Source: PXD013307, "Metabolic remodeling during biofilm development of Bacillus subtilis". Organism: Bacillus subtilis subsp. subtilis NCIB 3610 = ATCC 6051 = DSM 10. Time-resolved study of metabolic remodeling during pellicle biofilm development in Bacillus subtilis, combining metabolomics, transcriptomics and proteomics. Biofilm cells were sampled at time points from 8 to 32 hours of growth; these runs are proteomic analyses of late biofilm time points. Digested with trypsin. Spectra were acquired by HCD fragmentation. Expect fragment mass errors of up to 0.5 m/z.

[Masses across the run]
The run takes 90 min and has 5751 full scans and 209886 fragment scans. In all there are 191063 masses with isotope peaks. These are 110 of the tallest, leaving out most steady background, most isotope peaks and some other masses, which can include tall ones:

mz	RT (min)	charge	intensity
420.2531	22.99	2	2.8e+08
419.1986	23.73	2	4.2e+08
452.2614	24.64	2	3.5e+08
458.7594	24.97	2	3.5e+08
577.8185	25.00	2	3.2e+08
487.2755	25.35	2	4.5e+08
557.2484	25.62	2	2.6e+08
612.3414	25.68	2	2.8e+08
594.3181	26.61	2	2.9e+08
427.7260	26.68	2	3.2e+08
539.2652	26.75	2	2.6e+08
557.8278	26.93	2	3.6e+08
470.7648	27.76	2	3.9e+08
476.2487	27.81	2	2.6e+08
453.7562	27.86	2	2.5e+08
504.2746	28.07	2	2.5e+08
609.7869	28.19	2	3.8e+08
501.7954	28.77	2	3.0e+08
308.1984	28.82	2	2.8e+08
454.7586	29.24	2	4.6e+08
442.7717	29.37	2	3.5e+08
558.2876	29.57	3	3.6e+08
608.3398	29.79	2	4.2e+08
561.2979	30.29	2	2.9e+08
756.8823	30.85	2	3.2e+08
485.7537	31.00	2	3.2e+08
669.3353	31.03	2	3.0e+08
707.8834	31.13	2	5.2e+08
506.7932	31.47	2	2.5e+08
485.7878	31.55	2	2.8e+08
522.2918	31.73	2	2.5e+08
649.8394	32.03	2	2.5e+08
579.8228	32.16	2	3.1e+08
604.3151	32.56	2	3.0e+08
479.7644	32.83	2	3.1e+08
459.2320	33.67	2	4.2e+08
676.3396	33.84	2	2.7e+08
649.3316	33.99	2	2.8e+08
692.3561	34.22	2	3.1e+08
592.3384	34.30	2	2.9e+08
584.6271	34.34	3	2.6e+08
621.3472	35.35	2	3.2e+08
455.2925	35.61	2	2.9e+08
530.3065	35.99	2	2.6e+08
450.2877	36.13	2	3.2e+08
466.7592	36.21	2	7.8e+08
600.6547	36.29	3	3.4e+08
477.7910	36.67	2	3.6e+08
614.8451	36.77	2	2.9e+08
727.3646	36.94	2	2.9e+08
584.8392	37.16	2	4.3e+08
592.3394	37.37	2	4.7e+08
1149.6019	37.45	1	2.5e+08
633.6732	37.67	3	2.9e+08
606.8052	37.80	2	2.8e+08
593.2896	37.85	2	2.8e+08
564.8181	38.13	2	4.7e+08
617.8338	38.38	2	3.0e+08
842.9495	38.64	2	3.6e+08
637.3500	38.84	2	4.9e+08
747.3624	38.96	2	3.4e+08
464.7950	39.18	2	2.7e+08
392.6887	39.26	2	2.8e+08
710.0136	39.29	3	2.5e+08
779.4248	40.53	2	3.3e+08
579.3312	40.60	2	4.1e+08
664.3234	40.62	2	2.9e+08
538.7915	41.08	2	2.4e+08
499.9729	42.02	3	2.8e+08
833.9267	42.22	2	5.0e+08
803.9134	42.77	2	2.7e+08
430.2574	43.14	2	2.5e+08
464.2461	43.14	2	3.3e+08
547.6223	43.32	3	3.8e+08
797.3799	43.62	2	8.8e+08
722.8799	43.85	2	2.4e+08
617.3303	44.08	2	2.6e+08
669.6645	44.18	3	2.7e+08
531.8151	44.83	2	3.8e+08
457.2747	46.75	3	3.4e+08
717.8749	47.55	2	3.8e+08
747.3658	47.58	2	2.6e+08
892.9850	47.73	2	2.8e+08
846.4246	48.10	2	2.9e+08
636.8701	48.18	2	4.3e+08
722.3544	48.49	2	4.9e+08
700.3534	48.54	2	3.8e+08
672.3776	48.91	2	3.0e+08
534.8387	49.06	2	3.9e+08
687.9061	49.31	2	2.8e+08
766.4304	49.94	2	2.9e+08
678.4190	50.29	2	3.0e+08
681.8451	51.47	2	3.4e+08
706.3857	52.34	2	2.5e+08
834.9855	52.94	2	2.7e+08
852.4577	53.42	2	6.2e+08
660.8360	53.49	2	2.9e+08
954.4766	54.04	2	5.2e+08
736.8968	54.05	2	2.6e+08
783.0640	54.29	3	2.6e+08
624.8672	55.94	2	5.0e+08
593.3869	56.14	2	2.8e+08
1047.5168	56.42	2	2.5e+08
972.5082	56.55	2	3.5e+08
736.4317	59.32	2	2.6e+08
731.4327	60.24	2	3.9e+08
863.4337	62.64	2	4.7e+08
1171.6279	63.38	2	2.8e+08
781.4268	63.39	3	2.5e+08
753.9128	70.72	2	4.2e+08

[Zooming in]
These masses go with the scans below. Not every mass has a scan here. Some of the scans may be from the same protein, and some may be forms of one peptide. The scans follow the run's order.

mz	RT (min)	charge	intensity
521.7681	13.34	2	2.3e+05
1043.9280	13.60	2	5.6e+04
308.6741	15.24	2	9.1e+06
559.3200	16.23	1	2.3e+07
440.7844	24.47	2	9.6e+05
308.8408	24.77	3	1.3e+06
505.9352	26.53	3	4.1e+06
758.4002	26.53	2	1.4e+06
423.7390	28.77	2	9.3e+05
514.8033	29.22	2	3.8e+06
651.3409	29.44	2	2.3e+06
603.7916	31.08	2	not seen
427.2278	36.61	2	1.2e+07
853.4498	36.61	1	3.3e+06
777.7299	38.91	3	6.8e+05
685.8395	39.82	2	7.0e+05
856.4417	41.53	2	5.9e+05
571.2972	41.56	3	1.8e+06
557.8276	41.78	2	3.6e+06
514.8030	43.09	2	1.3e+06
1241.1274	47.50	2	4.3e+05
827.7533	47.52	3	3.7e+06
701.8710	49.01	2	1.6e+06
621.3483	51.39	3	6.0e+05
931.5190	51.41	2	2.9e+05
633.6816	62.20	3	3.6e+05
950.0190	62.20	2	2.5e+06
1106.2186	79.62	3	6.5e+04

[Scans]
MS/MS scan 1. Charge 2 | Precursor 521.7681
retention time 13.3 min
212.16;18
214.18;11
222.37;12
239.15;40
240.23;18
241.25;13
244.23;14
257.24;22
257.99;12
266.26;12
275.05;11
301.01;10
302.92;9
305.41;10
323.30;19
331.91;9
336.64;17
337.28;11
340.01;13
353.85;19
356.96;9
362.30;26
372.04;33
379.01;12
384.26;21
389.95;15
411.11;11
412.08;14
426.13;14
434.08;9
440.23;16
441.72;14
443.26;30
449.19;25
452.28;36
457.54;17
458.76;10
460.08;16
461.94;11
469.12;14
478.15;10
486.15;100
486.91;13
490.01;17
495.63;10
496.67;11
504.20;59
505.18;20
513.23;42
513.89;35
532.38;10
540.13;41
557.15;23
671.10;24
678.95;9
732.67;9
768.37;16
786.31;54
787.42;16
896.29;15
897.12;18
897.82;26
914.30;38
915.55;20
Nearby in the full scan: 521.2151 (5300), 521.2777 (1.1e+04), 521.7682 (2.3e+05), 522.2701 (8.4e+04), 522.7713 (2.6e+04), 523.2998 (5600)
Top hit: KQDANPNQK
Estimated probability: 0.99
Protein: Uncharacterized symporter YodF (yodF, O34745)
Interpreted peaks: 486.15 is y_4 | 786.31 is y_7 | 540.13 is b_5-NH3 | 914.30 is y_8 | 372.04 is b_3 | 671.10 is y_6 | 557.15 is b_5 | 787.42 is y_7 isotope | 896.29 is b_8 | 426.13 is b_4-NH3 | 469.12 is y_4-NH3 | 275.05 is y_2

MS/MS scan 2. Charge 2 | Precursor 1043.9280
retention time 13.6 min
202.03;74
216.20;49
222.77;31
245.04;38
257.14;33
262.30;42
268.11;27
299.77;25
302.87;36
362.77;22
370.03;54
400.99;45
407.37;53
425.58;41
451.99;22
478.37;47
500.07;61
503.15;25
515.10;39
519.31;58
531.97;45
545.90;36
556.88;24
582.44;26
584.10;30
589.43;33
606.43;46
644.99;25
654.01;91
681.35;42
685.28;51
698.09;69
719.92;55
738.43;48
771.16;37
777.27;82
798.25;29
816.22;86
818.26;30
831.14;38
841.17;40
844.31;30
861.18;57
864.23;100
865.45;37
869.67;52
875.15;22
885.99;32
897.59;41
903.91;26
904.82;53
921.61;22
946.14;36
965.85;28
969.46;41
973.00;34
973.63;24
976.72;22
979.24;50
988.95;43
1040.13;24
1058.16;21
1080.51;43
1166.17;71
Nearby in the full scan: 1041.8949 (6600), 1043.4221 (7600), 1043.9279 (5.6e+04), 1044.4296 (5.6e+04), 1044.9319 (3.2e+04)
Top hit: SNTSTNDNSSNTSGNQDTDK
Estimated probability: 0.99
Protein: CdaA regulatory protein CdaR (cdaR, O34659)
Interpreted peaks: 864.23 is y_8 | 816.22 is b_8-H2O | 777.27 is y_7 | 202.03 is b_2 | 1166.17 is y_11 | 478.37 is y_4 | 302.87 is b_3

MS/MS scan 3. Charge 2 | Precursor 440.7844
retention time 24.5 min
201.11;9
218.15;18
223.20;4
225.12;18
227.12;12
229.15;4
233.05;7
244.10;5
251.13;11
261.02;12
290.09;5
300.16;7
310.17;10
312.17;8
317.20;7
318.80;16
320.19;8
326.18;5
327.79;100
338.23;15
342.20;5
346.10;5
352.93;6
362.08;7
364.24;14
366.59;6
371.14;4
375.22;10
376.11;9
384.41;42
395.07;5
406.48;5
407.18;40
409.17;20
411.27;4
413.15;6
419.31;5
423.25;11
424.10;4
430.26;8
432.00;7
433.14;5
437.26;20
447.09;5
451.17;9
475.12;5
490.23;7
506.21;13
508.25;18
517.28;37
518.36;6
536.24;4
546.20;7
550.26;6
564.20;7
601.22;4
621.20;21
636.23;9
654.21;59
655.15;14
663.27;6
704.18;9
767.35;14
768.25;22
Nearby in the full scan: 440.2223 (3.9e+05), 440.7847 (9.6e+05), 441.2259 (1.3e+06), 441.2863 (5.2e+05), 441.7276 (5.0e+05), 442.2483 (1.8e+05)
Top hit: ILHSLVAK
Estimated probability: 0.99
Protein: Segregation and condensation protein B (scpB, P35155)
Interpreted peaks: 327.79 is y_6 2+ | 654.21 is y_6 | 384.41 is y_7 2+ | 517.28 is y_5 | 218.15 is y_2 | 655.15 is y_6 isotope | 767.35 is y_7 | 364.24 is b_3 | 227.12 is b_2 | 201.11 is y_2-NH3 | 451.17 is b_4 | 430.26 is y_4 | 546.20 is b_5-H2O | 300.16 is y_3-NH3 | 564.20 is b_5 | 317.20 is y_3 | 518.36 is y_5 isotope | 663.27 is b_6 | 346.10 is b_3-H2O

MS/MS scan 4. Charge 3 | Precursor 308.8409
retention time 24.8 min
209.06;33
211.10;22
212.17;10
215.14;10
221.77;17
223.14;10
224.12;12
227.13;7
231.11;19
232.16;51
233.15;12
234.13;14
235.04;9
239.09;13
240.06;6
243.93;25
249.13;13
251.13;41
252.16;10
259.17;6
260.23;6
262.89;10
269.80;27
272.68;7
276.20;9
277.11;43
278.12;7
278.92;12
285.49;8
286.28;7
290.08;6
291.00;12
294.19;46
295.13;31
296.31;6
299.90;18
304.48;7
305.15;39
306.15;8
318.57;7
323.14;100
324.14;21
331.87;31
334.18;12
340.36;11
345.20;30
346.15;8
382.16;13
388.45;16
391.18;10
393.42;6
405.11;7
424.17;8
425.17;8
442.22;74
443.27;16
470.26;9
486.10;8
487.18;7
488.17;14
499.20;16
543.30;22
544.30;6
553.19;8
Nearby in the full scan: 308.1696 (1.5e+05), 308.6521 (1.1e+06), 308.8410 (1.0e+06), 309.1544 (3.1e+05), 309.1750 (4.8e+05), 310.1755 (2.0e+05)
Top hit: MLHTPIGR
Estimated probability: 0.70
Protein: Uncharacterized membrane protein YdzA (ydzA, O31485), if the peptide is right
Interpreted peaks: 442.22 is y_4 | 232.16 is y_2 | 345.20 is y_3 | 543.30 is y_5 | 443.27 is y_4 isotope | 382.16 is b_3 | 227.13 is b_2-H2O | 544.30 is y_5 isotope

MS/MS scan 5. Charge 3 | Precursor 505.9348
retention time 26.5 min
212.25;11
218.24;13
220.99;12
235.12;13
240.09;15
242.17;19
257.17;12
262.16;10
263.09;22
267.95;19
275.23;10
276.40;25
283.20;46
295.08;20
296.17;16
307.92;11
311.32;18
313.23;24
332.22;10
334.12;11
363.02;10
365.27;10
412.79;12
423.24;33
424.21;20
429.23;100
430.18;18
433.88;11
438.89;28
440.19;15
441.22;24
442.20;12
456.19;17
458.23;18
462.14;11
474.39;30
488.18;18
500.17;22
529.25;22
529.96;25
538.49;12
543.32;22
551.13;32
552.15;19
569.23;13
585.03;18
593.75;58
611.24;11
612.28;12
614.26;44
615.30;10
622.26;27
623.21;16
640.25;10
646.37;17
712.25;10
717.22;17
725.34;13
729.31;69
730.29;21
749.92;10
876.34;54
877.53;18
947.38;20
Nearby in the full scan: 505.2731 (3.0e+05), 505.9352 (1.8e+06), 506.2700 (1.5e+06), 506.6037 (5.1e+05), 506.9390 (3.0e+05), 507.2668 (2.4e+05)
Top hit: QALQQAFDANPGKK
Estimated probability: 0.99
Protein: Uncharacterized protein YqkB (yqkB, P54565)
Interpreted peaks: 429.23 is y_4 | 729.31 is y_7 | 876.34 is y_8 | 614.26 is y_6 | 423.24 is b_4-H2O | 551.13 is b_5-H2O | 474.39 is y_9 2+ | 438.89 is y_8 2+ | 622.26 is b_6-H2O | 441.22 is b_4 | 313.23 is b_3 | 500.17 is precursor-H2O 3+ | 543.32 is y_5 | 730.29 is y_7 isotope | 947.38 is y_9 | 295.08 is b_3-H2O | 877.53 is y_8 isotope | 430.18 is y_4 isotope | 569.23 is b_5 | 257.17 is y_2-H2O | 538.49 is y_10 2+ | 615.30 is y_6 isotope | 365.27 is y_7 2+ | 640.25 is b_6 | 275.23 is y_2 | 332.22 is y_3

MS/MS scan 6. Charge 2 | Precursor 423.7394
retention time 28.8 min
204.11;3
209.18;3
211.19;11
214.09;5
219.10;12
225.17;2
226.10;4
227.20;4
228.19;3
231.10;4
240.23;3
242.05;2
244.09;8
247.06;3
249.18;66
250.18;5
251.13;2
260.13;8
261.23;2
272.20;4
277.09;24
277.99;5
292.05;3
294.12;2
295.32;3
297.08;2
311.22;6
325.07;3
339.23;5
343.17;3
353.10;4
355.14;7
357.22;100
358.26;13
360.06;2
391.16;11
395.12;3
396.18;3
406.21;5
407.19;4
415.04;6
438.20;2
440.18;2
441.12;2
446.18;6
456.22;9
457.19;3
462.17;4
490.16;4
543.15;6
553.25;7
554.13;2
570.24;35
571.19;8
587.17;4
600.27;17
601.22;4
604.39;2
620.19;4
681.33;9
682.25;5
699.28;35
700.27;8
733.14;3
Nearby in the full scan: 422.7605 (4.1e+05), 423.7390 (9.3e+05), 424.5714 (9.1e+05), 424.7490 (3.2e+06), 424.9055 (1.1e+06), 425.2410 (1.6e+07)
Top hit: FENVPIK
Estimated probability: 0.99
Protein: CdaA regulatory protein CdaR (cdaR, O34659)
Interpreted peaks: 357.22 is y_3 | 249.18 is a_2 | 699.28 is y_6 | 570.24 is y_5 | 277.09 is b_2 | 358.26 is y_3 isotope | 391.16 is b_3 | 456.22 is y_4 | 681.33 is y_6-H2O | 260.13 is y_2 | 571.19 is y_5 isotope | 553.25 is y_5-NH3 | 587.17 is b_5 | 490.16 is b_4 | 457.19 is y_4 isotope | 554.13 is y_5-NH3 isotope

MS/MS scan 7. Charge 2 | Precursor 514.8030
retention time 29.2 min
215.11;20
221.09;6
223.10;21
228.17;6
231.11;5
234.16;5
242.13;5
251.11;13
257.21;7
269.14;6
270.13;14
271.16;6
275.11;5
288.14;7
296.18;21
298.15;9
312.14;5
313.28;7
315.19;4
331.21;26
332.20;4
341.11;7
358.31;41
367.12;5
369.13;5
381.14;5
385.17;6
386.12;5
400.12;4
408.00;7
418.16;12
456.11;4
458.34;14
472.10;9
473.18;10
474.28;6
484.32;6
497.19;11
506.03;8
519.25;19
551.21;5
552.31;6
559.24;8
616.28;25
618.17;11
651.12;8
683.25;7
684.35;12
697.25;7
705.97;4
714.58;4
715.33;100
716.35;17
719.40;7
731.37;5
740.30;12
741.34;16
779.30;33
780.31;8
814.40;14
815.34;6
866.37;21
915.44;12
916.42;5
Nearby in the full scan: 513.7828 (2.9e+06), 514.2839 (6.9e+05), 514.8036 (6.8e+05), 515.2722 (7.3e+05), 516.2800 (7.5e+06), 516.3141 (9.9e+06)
Top hit: ITVPVTSPSK
Estimated probability: 0.99
Protein: CdaA regulatory protein CdaR (cdaR, O34659)
Interpreted peaks: 715.33 is y_7 | 358.31 is y_7 2+ | 331.21 is y_3 | 296.18 is b_3-H2O | 215.11 is b_2 | 519.25 is y_5 | 716.35 is y_7 isotope | 458.34 is y_9 2+ | 814.40 is y_8 | 251.11 is y_5-H2O 2+ | 915.44 is y_9 | 418.16 is y_4 | 618.17 is y_6 | 506.03 is precursor-H2O 2+ | 697.25 is y_7-H2O | 815.34 is y_8 isotope | 234.16 is y_2 | 916.42 is y_9 isotope | 400.12 is y_4-H2O

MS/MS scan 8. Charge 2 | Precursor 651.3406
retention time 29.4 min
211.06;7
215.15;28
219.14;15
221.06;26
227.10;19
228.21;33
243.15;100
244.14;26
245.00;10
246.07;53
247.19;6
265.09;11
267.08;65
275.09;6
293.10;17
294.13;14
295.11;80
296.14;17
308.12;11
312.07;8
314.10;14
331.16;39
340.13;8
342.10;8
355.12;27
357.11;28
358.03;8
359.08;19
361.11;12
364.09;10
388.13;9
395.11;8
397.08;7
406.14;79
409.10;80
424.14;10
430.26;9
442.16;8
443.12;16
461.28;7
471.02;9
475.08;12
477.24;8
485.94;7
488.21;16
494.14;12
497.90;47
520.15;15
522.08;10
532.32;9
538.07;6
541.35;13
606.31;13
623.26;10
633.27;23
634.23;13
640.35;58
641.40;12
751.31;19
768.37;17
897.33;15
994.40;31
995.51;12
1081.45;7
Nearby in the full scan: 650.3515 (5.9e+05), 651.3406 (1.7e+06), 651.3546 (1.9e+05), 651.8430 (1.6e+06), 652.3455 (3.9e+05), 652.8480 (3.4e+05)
Top hit: GYSPEQPIVSPK
Estimated probability: 0.99
Protein: CdaA regulatory protein CdaR (cdaR, O34659)
Interpreted peaks: 640.35 is y_6 | 497.90 is y_9 2+ | 331.16 is y_3 | 994.40 is y_9 | 244.14 is y_2 | 221.06 is b_2 | 227.10 is y_2-NH3 | 768.37 is y_7 | 897.33 is y_8 | 314.10 is y_3-NH3 | 541.35 is y_10 2+ | 995.51 is y_9 isotope | 641.40 is y_6 isotope | 308.12 is b_3 | 623.26 is y_11 2+ or y_6-NH3 | 430.26 is y_4 | 1081.45 is y_10

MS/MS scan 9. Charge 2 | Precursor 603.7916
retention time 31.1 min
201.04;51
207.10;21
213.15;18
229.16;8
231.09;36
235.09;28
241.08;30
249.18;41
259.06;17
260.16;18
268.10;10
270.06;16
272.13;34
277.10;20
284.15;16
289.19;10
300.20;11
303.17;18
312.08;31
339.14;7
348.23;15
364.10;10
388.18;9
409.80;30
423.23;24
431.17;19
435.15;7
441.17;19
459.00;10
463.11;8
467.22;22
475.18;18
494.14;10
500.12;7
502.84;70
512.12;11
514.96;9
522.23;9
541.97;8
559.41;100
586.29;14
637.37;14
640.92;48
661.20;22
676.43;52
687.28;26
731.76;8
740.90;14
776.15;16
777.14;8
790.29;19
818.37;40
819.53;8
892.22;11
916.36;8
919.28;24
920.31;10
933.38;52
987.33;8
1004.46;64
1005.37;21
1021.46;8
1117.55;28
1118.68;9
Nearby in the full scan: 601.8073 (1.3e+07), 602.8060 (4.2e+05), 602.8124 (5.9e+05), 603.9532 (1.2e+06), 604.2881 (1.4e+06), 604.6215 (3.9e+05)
Top hit: TSVEEWSVGGR
Estimated probability: 0.90
Protein: Uncharacterized symporter YodF (yodF, O34745)
Interpreted peaks: 919.28 is y_8 | 661.20 is y_6 | 790.29 is y_7 | 260.16 is a_3 | 475.18 is y_5 | 270.06 is b_3-H2O | 289.19 is y_3 | 920.31 is y_8 isotope | 388.18 is y_4 | 229.16 is y_5-H2O 2+

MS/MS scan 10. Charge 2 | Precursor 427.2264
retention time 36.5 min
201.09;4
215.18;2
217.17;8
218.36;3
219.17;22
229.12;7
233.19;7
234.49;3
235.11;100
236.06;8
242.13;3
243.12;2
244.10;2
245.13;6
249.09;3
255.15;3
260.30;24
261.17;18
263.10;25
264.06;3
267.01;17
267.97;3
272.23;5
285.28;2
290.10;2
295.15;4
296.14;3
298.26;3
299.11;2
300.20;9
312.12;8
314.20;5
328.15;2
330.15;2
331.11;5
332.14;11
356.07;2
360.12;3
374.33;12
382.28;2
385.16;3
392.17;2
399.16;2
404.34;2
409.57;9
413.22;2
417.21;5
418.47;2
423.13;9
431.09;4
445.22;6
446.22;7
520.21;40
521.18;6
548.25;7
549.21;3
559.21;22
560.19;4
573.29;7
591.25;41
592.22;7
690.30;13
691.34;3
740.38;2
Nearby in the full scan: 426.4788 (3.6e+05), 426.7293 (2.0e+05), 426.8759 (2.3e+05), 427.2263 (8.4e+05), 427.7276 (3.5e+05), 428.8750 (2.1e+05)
Top hit: DFAPYLK
Estimated probability: 0.90
Protein: Segregation and condensation protein B (scpB, P35155)
Interpreted peaks: 235.11 is a_2 | 591.25 is y_5 | 520.21 is y_4 | 263.10 is b_2 | 260.30 is y_2 | 423.13 is y_3 | 592.22 is y_5 isotope | 245.13 is b_2-H2O | 521.18 is y_4 isotope | 431.09 is b_4 | 242.13 is y_2-H2O

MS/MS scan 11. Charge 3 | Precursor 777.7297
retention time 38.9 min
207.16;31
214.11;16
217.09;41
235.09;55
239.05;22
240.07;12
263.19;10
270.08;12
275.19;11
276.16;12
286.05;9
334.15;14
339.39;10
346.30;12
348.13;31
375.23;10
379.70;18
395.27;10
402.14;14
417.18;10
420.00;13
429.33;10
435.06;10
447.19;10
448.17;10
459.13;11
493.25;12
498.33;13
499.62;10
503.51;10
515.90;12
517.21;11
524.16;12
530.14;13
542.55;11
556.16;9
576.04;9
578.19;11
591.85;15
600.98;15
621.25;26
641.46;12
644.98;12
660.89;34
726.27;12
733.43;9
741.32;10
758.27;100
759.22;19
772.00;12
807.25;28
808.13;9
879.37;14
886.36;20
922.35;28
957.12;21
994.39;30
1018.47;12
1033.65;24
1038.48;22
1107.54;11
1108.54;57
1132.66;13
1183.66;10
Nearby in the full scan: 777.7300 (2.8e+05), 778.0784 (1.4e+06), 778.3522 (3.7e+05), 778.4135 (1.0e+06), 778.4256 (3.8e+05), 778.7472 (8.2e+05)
Top hit: none found

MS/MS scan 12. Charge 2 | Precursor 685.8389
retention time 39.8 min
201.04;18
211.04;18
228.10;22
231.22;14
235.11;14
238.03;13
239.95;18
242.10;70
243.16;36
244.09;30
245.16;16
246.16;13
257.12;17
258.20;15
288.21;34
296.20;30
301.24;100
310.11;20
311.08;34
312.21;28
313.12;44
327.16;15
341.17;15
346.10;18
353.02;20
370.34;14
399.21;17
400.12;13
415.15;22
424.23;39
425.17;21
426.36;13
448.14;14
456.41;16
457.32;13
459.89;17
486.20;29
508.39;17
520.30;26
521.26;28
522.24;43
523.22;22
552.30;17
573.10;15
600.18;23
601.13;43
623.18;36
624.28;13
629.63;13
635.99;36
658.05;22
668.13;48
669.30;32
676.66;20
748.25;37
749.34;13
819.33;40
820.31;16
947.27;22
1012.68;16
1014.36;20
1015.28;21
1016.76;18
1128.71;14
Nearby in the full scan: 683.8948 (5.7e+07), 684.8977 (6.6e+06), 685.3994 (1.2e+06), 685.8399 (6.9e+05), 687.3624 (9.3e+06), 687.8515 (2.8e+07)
Top hit: (-17.03)-QALQQAFDANPGK
Estimated probability: 0.99
Protein: Uncharacterized protein YqkB (yqkB, P54565)
Interpreted peaks: 301.24 is y_3 or y_6 2+ | 601.13 is y_6 | 819.33 is y_8 | 424.23 is b_4 | 748.25 is y_7 | 623.18 is b_6 | 296.20 is b_3 | 486.20 is y_5 | 947.27 is y_9 | 415.15 is y_4 | 676.66 is precursor-H2O 2+ | 552.30 is b_5 | 820.31 is y_8 isotope | 749.34 is y_7 isotope | 624.28 is b_6 isotope

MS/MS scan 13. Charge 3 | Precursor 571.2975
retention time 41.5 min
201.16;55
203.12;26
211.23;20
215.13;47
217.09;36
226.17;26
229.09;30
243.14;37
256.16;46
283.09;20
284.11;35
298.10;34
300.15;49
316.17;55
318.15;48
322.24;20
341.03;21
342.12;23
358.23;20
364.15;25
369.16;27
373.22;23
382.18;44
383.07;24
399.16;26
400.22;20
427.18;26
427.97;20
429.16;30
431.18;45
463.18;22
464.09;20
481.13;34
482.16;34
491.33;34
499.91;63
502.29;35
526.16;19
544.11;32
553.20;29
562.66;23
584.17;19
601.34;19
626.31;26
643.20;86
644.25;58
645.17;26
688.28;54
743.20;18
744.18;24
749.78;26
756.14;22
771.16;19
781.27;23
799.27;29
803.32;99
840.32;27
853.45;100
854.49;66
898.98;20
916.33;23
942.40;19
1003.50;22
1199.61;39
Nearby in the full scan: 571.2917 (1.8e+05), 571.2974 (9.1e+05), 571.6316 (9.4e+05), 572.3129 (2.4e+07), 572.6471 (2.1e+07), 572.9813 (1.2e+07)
Top hit: DSDIEADIPLPDGVKK
Estimated probability: 0.90
Protein: CdaA regulatory protein CdaR (cdaR, O34659)
Interpreted peaks: 853.45 is y_8 | 643.20 is y_6 | 854.49 is y_8 isotope | 318.15 is b_3 | 431.18 is y_4 or b_4 | 799.27 is y_15 2+ | 427.18 is y_8 2+ | 626.31 is y_6-NH3 | 203.12 is b_2 | 322.24 is y_6 2+ | 584.17 is b_11 2+ | 526.16 is b_10-H2O 2+

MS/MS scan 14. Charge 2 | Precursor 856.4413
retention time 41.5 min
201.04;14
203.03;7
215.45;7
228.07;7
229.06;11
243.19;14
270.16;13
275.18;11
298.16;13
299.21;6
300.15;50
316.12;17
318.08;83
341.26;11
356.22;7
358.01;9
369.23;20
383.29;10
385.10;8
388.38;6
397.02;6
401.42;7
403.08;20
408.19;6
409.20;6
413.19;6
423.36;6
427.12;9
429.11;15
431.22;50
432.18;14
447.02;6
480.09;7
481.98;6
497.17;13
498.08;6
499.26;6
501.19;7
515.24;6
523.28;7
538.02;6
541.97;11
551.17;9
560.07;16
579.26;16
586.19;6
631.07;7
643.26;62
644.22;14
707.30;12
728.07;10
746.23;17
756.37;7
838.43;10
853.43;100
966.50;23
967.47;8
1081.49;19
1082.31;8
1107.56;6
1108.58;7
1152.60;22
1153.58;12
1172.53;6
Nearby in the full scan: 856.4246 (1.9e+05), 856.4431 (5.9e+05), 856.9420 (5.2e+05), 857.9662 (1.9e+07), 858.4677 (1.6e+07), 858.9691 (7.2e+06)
Same neutral mass as scan 13, at another charge and at about the same time. Shared peaks include scan 13's b_2, b_3, y_6, y_8 and y_8 2+.
Top hit: DSDIEADIPLPDGVKK
Estimated probability: 0.99
Protein: CdaA regulatory protein CdaR (cdaR, O34659)
Interpreted peaks: 853.43 is y_8 | 318.08 is b_3 | 643.26 is y_6 | 300.15 is b_3-H2O | 431.22 is y_4 | 966.50 is y_9 | 1152.60 is y_11 | 403.08 is a_4 | 1081.49 is y_10 | 746.23 is b_7 | 560.07 is b_5 | 432.18 is y_4 isotope | 644.22 is y_6 isotope | 1153.58 is y_11 isotope | 275.18 is y_2 | 427.12 is y_8 2+ | 1082.31 is y_10 isotope | 967.47 is y_9 isotope | 356.22 is y_3-H2O | 203.03 is b_2 | 631.07 is b_6 | 756.37 is y_7

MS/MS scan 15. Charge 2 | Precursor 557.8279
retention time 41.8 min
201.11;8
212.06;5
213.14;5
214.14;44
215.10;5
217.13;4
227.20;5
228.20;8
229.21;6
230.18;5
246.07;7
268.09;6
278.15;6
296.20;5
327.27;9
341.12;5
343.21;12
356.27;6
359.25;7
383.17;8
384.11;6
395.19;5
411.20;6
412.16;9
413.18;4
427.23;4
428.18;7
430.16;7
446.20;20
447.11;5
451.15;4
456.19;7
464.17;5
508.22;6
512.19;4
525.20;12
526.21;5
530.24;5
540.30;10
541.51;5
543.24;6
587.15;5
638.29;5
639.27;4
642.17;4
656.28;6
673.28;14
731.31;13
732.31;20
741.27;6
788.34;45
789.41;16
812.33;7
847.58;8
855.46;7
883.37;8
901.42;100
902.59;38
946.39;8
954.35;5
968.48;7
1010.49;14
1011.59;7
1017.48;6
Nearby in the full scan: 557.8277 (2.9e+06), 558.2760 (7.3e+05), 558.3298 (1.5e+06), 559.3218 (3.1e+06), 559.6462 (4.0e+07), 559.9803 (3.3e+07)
Top hit: NVIDNISLVK
Estimated probability: 0.99
Protein: CdaA regulatory protein CdaR (cdaR, O34659)
Interpreted peaks: 901.42 is y_8 | 788.34 is y_7 | 214.14 is b_2 | 902.59 is y_8 isotope | 446.20 is y_4 | 789.41 is y_7 isotope | 673.28 is y_6 | 327.27 is b_3 | 883.37 is y_8-H2O | 359.25 is y_3 | 246.07 is y_2 | 968.48 is b_9 | 428.18 is y_4-H2O | 656.28 is y_6-NH3 | 447.11 is y_4 isotope | 341.12 is y_3-H2O | 451.15 is y_8 2+

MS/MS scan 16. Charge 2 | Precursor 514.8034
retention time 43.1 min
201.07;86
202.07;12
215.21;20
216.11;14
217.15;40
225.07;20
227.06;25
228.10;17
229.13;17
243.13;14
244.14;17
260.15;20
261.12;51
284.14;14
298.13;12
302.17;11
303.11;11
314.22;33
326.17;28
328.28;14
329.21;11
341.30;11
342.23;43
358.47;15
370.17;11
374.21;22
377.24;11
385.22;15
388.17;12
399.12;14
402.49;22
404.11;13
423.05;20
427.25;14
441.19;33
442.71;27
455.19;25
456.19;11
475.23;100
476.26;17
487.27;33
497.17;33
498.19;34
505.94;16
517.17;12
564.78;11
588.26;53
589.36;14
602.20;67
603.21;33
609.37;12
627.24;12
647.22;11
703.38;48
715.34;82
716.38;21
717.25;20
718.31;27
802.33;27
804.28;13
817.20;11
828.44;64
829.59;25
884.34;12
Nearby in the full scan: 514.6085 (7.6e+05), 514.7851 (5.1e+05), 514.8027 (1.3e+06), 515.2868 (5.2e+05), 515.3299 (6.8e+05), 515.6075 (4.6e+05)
Top hit: AEIIDLINK
Estimated probability: 0.50
Lower-ranked matches: AEILDIINK (confidence 0.50)
Leucine and isoleucine cannot be told apart here.
Protein: GTP 3',8-cyclase (moaA, P39757)
Interpreted peaks, assuming the first: 201.07 is b_2 | 715.34 is y_6 | 602.20 is y_5 | 828.44 is y_7 | 261.12 is y_2 | 314.22 is b_3 | 603.21 is y_5 isotope | 487.27 is y_4 | 829.59 is y_7 isotope | 374.21 is y_3 | 716.38 is y_6 isotope | 244.14 is y_2-NH3 or y_4 2+ | 505.94 is precursor-H2O 2+ | 427.25 is b_4 | 243.13 is y_2-H2O

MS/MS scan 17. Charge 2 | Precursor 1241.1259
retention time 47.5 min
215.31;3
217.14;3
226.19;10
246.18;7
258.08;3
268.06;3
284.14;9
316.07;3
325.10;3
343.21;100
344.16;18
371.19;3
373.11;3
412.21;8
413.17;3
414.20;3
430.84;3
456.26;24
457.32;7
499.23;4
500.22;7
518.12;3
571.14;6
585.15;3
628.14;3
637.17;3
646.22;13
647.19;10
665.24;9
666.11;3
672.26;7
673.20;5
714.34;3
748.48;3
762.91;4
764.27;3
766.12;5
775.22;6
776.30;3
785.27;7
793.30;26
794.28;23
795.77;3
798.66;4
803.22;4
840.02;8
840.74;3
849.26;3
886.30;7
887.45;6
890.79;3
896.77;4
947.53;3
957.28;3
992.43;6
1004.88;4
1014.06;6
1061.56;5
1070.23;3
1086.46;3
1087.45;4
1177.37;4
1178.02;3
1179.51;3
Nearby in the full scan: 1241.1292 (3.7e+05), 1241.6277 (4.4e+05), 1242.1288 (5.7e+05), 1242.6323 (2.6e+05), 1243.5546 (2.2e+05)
Top hit: KPGESFFPTSTTDEATLTDIPVK
Estimated probability: 0.99
Protein: CdaA regulatory protein CdaR (cdaR, O34659)
Interpreted peaks: 343.21 is y_3 | 793.30 is b_7 | 456.26 is y_4 | 646.22 is b_6 | 226.19 is b_2 | 412.21 is b_4 | 246.18 is y_2 | 457.32 is y_4 isotope | 785.27 is y_7 | 672.26 is y_6 | 886.30 is y_8 | 571.14 is y_5 | 775.22 is b_7-H2O | 1061.56 is b_10-NH3 | 499.23 is b_5 | 325.10 is y_3-H2O | 1086.46 is y_10 | 1179.51 is b_11 | 413.17 is b_4 isotope | 628.14 is b_6-H2O

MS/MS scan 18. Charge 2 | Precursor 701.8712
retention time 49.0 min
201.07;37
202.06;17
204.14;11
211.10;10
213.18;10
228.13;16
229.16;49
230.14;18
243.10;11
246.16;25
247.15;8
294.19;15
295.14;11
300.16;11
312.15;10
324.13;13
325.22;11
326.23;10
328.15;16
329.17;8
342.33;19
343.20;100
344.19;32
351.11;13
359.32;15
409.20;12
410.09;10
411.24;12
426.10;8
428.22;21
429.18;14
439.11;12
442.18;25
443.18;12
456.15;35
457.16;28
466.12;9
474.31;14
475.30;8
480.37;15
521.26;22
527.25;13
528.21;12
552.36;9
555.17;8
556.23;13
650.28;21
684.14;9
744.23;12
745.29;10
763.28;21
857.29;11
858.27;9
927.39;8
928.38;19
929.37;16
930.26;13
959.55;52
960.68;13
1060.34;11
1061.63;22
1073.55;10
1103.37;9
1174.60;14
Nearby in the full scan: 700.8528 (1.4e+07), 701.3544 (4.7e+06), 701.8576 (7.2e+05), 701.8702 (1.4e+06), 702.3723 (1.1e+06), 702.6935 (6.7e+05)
Top hit: NAGSNPVIEGLFGK
Estimated probability: 0.90
Protein: Uncharacterized symporter YodF (yodF, O34745)
Interpreted peaks: 959.55 is y_9 | 521.26 is y_5 | 650.28 is y_6 | 763.28 is y_7 | 480.37 is y_9 2+ | 351.11 is y_3 | 960.68 is y_9 isotope | 243.10 is b_3 | 204.14 is y_2 | 1073.55 is y_10 | 312.15 is b_4-H2O | 426.10 is b_5-H2O

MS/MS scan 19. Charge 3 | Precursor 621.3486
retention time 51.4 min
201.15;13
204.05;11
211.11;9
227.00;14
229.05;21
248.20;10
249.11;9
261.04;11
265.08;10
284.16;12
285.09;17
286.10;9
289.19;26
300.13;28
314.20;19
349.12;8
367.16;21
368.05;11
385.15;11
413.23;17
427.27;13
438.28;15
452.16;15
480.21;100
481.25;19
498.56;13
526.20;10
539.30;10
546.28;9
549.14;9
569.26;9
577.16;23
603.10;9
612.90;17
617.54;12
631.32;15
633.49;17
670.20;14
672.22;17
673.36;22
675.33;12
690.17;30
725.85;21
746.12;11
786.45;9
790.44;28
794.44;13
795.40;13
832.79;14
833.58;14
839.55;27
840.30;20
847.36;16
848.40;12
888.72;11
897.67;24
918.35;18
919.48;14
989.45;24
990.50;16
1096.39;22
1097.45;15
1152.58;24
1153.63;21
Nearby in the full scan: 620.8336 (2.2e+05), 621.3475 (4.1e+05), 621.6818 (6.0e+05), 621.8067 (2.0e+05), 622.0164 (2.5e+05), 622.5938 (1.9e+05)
Top hit: AIVEALLYAAGDEGLTKK
Estimated probability: 0.99
Protein: Segregation and condensation protein B (scpB, P35155)
Interpreted peaks: 690.17 is y_13 2+ | 790.44 is y_7 | 839.55 is y_16 2+ | 1152.58 is y_11 | 989.45 is y_10 | 725.85 is y_14 2+ | 1153.63 is y_11 isotope | 413.23 is b_4 | 633.49 is y_12 2+ | 990.50 is y_10 isotope | 847.36 is y_8 | 794.44 is b_16 2+ | 284.16 is b_3 | 675.33 is y_6 | 546.28 is y_5

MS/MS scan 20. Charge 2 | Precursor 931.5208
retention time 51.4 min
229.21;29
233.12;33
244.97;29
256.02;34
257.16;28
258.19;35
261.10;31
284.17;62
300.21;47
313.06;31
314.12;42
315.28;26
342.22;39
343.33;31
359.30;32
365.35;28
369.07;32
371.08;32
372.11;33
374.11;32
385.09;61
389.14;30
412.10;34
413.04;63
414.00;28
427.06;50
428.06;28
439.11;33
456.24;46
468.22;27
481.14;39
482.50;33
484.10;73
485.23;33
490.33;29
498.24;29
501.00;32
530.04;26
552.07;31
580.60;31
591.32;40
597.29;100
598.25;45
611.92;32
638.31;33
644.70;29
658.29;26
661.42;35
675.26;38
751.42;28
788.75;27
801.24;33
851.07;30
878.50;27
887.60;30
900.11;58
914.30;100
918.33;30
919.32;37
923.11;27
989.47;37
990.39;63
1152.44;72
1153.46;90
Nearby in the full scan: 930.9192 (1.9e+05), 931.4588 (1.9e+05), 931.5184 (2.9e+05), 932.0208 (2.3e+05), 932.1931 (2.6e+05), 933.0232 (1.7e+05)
Same neutral mass as scan 19, in a different charge state and at about the same time. Recurring here: that scan's b_3, b_4, y_6, y_10 and y_11.
Top hit: AIVEALLYAAGDEGLTKK
Estimated probability: 0.90
Protein: Segregation and condensation protein B (scpB, P35155)
Interpreted peaks: 597.29 is b_6 | 484.10 is b_5 | 1152.44 is y_11 | 413.04 is b_4 | 284.17 is b_3 | 598.25 is b_6 isotope | 675.26 is y_6 | 989.47 is y_10 | 256.02 is a_3 | 918.33 is y_9 | 658.29 is y_6-NH3

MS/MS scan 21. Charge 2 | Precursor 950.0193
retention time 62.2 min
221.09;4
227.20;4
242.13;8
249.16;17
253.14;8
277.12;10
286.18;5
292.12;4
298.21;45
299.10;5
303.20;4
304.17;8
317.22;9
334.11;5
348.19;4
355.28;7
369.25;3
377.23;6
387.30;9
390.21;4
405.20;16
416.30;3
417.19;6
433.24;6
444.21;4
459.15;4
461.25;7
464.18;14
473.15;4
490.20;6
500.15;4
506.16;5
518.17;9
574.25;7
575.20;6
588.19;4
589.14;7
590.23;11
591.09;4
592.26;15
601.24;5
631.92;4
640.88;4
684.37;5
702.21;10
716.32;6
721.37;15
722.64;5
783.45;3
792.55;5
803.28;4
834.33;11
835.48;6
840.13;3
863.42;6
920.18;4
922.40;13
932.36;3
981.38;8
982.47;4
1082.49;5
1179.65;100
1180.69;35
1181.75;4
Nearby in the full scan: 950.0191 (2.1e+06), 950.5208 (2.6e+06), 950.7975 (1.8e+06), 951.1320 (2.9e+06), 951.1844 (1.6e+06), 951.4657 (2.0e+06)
Top hit: AILYGTTPTFLEQFGLK
Estimated probability: 0.99
Protein: Segregation and condensation protein B (scpB, P35155)
Interpreted peaks: 1179.65 is y_10 | 298.21 is b_3 | 1180.69 is y_10 isotope | 721.37 is y_6 | 592.26 is y_5 | 464.18 is y_4 | 834.33 is y_7 | 590.23 is y_10 2+ | 702.21 is b_7-H2O | 518.17 is b_5 | 317.22 is y_3 | 242.13 is y_2-H2O | 981.38 is y_8 | 461.25 is b_4 | 574.25 is y_5-H2O | 433.24 is a_4 | 490.20 is a_5 | 835.48 is y_7 isotope | 601.24 is b_6-H2O | 1082.49 is y_9 | 640.88 is y_11 2+ | 500.15 is b_5-H2O | 982.47 is y_8 isotope

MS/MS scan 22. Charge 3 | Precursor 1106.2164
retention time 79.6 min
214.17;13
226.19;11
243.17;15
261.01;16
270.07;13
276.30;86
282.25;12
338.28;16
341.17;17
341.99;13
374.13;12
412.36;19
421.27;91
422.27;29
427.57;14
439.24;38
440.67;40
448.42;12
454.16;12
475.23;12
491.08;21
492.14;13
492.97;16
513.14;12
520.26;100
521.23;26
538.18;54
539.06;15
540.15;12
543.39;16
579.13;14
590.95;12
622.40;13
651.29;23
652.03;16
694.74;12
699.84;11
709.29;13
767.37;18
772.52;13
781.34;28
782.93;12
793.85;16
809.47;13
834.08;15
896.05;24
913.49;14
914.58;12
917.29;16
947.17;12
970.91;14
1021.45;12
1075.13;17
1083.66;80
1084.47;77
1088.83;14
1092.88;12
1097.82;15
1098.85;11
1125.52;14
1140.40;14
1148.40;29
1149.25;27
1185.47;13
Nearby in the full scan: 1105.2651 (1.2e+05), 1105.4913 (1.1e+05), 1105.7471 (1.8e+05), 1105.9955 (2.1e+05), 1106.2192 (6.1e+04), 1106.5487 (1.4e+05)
Top hit: (-17.03)-QLLTVLEIEEPELNTIMADVADEYRGDTR
Estimated probability: 0.90
Protein: Segregation and condensation protein B (scpB, P35155)
Interpreted peaks: 520.26 is b_5-H2O | 421.27 is b_4-H2O | 276.30 is y_2 | 1083.66 is y_19 2+ | 538.18 is b_5 or y_14 3+ | 439.24 is b_4 | 422.27 is b_4-H2O isotope | 1148.40 is y_20 2+ | 521.23 is b_5-H2O isotope | 651.29 is b_6 | 767.37 is y_6 | 338.28 is b_3 | 970.91 is y_17 2+ | 374.13 is y_3-NH3

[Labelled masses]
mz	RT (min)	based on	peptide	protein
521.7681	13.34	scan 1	KQDANPNQK	yodF
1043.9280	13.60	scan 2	SNTSTNDNSSNTSGNQDTDK	cdaR
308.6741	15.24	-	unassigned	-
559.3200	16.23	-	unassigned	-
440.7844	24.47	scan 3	ILHSLVAK	scpB
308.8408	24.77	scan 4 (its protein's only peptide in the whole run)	MLHTPIGR (uncertain)	ydzA, if the peptide is right (rests on one peptide)
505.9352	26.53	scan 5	QALQQAFDANPGKK	yqkB
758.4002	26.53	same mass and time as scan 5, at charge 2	QALQQAFDANPGKK	yqkB
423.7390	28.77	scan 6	FENVPIK	cdaR
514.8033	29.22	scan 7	ITVPVTSPSK	cdaR
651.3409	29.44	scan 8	GYSPEQPIVSPK	cdaR
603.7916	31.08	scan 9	TSVEEWSVGGR	yodF
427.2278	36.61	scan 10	DFAPYLK	scpB
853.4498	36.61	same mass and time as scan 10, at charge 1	DFAPYLK	scpB
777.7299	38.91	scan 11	unassigned	-
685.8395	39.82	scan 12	(-17.03)-QALQQAFDANPGK	yqkB
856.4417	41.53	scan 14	DSDIEADIPLPDGVKK	cdaR
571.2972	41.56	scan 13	DSDIEADIPLPDGVKK	cdaR
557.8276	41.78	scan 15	NVIDNISLVK	cdaR
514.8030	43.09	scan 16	AEIIDLINK (I or L uncertain)	moaA
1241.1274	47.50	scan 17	KPGESFFPTSTTDEATLTDIPVK	cdaR
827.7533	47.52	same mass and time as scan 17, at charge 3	KPGESFFPTSTTDEATLTDIPVK	cdaR
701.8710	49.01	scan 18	NAGSNPVIEGLFGK	yodF
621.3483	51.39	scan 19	AIVEALLYAAGDEGLTKK	scpB
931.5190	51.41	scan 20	AIVEALLYAAGDEGLTKK	scpB
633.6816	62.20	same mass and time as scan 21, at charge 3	AILYGTTPTFLEQFGLK	scpB
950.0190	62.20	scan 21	AILYGTTPTFLEQFGLK	scpB
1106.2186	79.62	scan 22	(-17.03)-QLLTVLEIEEPELNTIMADVADEYRGDTR	scpB

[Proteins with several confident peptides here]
- Scans 1, 9 and 18: 3 peptides of Uncharacterized symporter YodF (yodF, O34745). These scans cover residues 33-43 and 472-494 of its 496 residues.
- Scans 2, 6, 7, 8, 13, 14, 15 and 17: 7 peptides of CdaA regulatory protein CdaR (cdaR, O34659). These scans cover residues 36-58, 158-169, 178-187, 226-235, 291-306, 326-332 and 415-434 of its 483 residues.
- Scans 3, 10, 19, 20, 21 and 22: 5 peptides of Segregation and condensation protein B (scpB, P35155). These scans cover residues 10-56, 74-80, 123-130 and 145-161 of its 197 residues.
- Scans 5 and 12: 2 peptides of Uncharacterized protein YqkB (yqkB, P54565). These scans cover residues 11-24 of its 107 residues.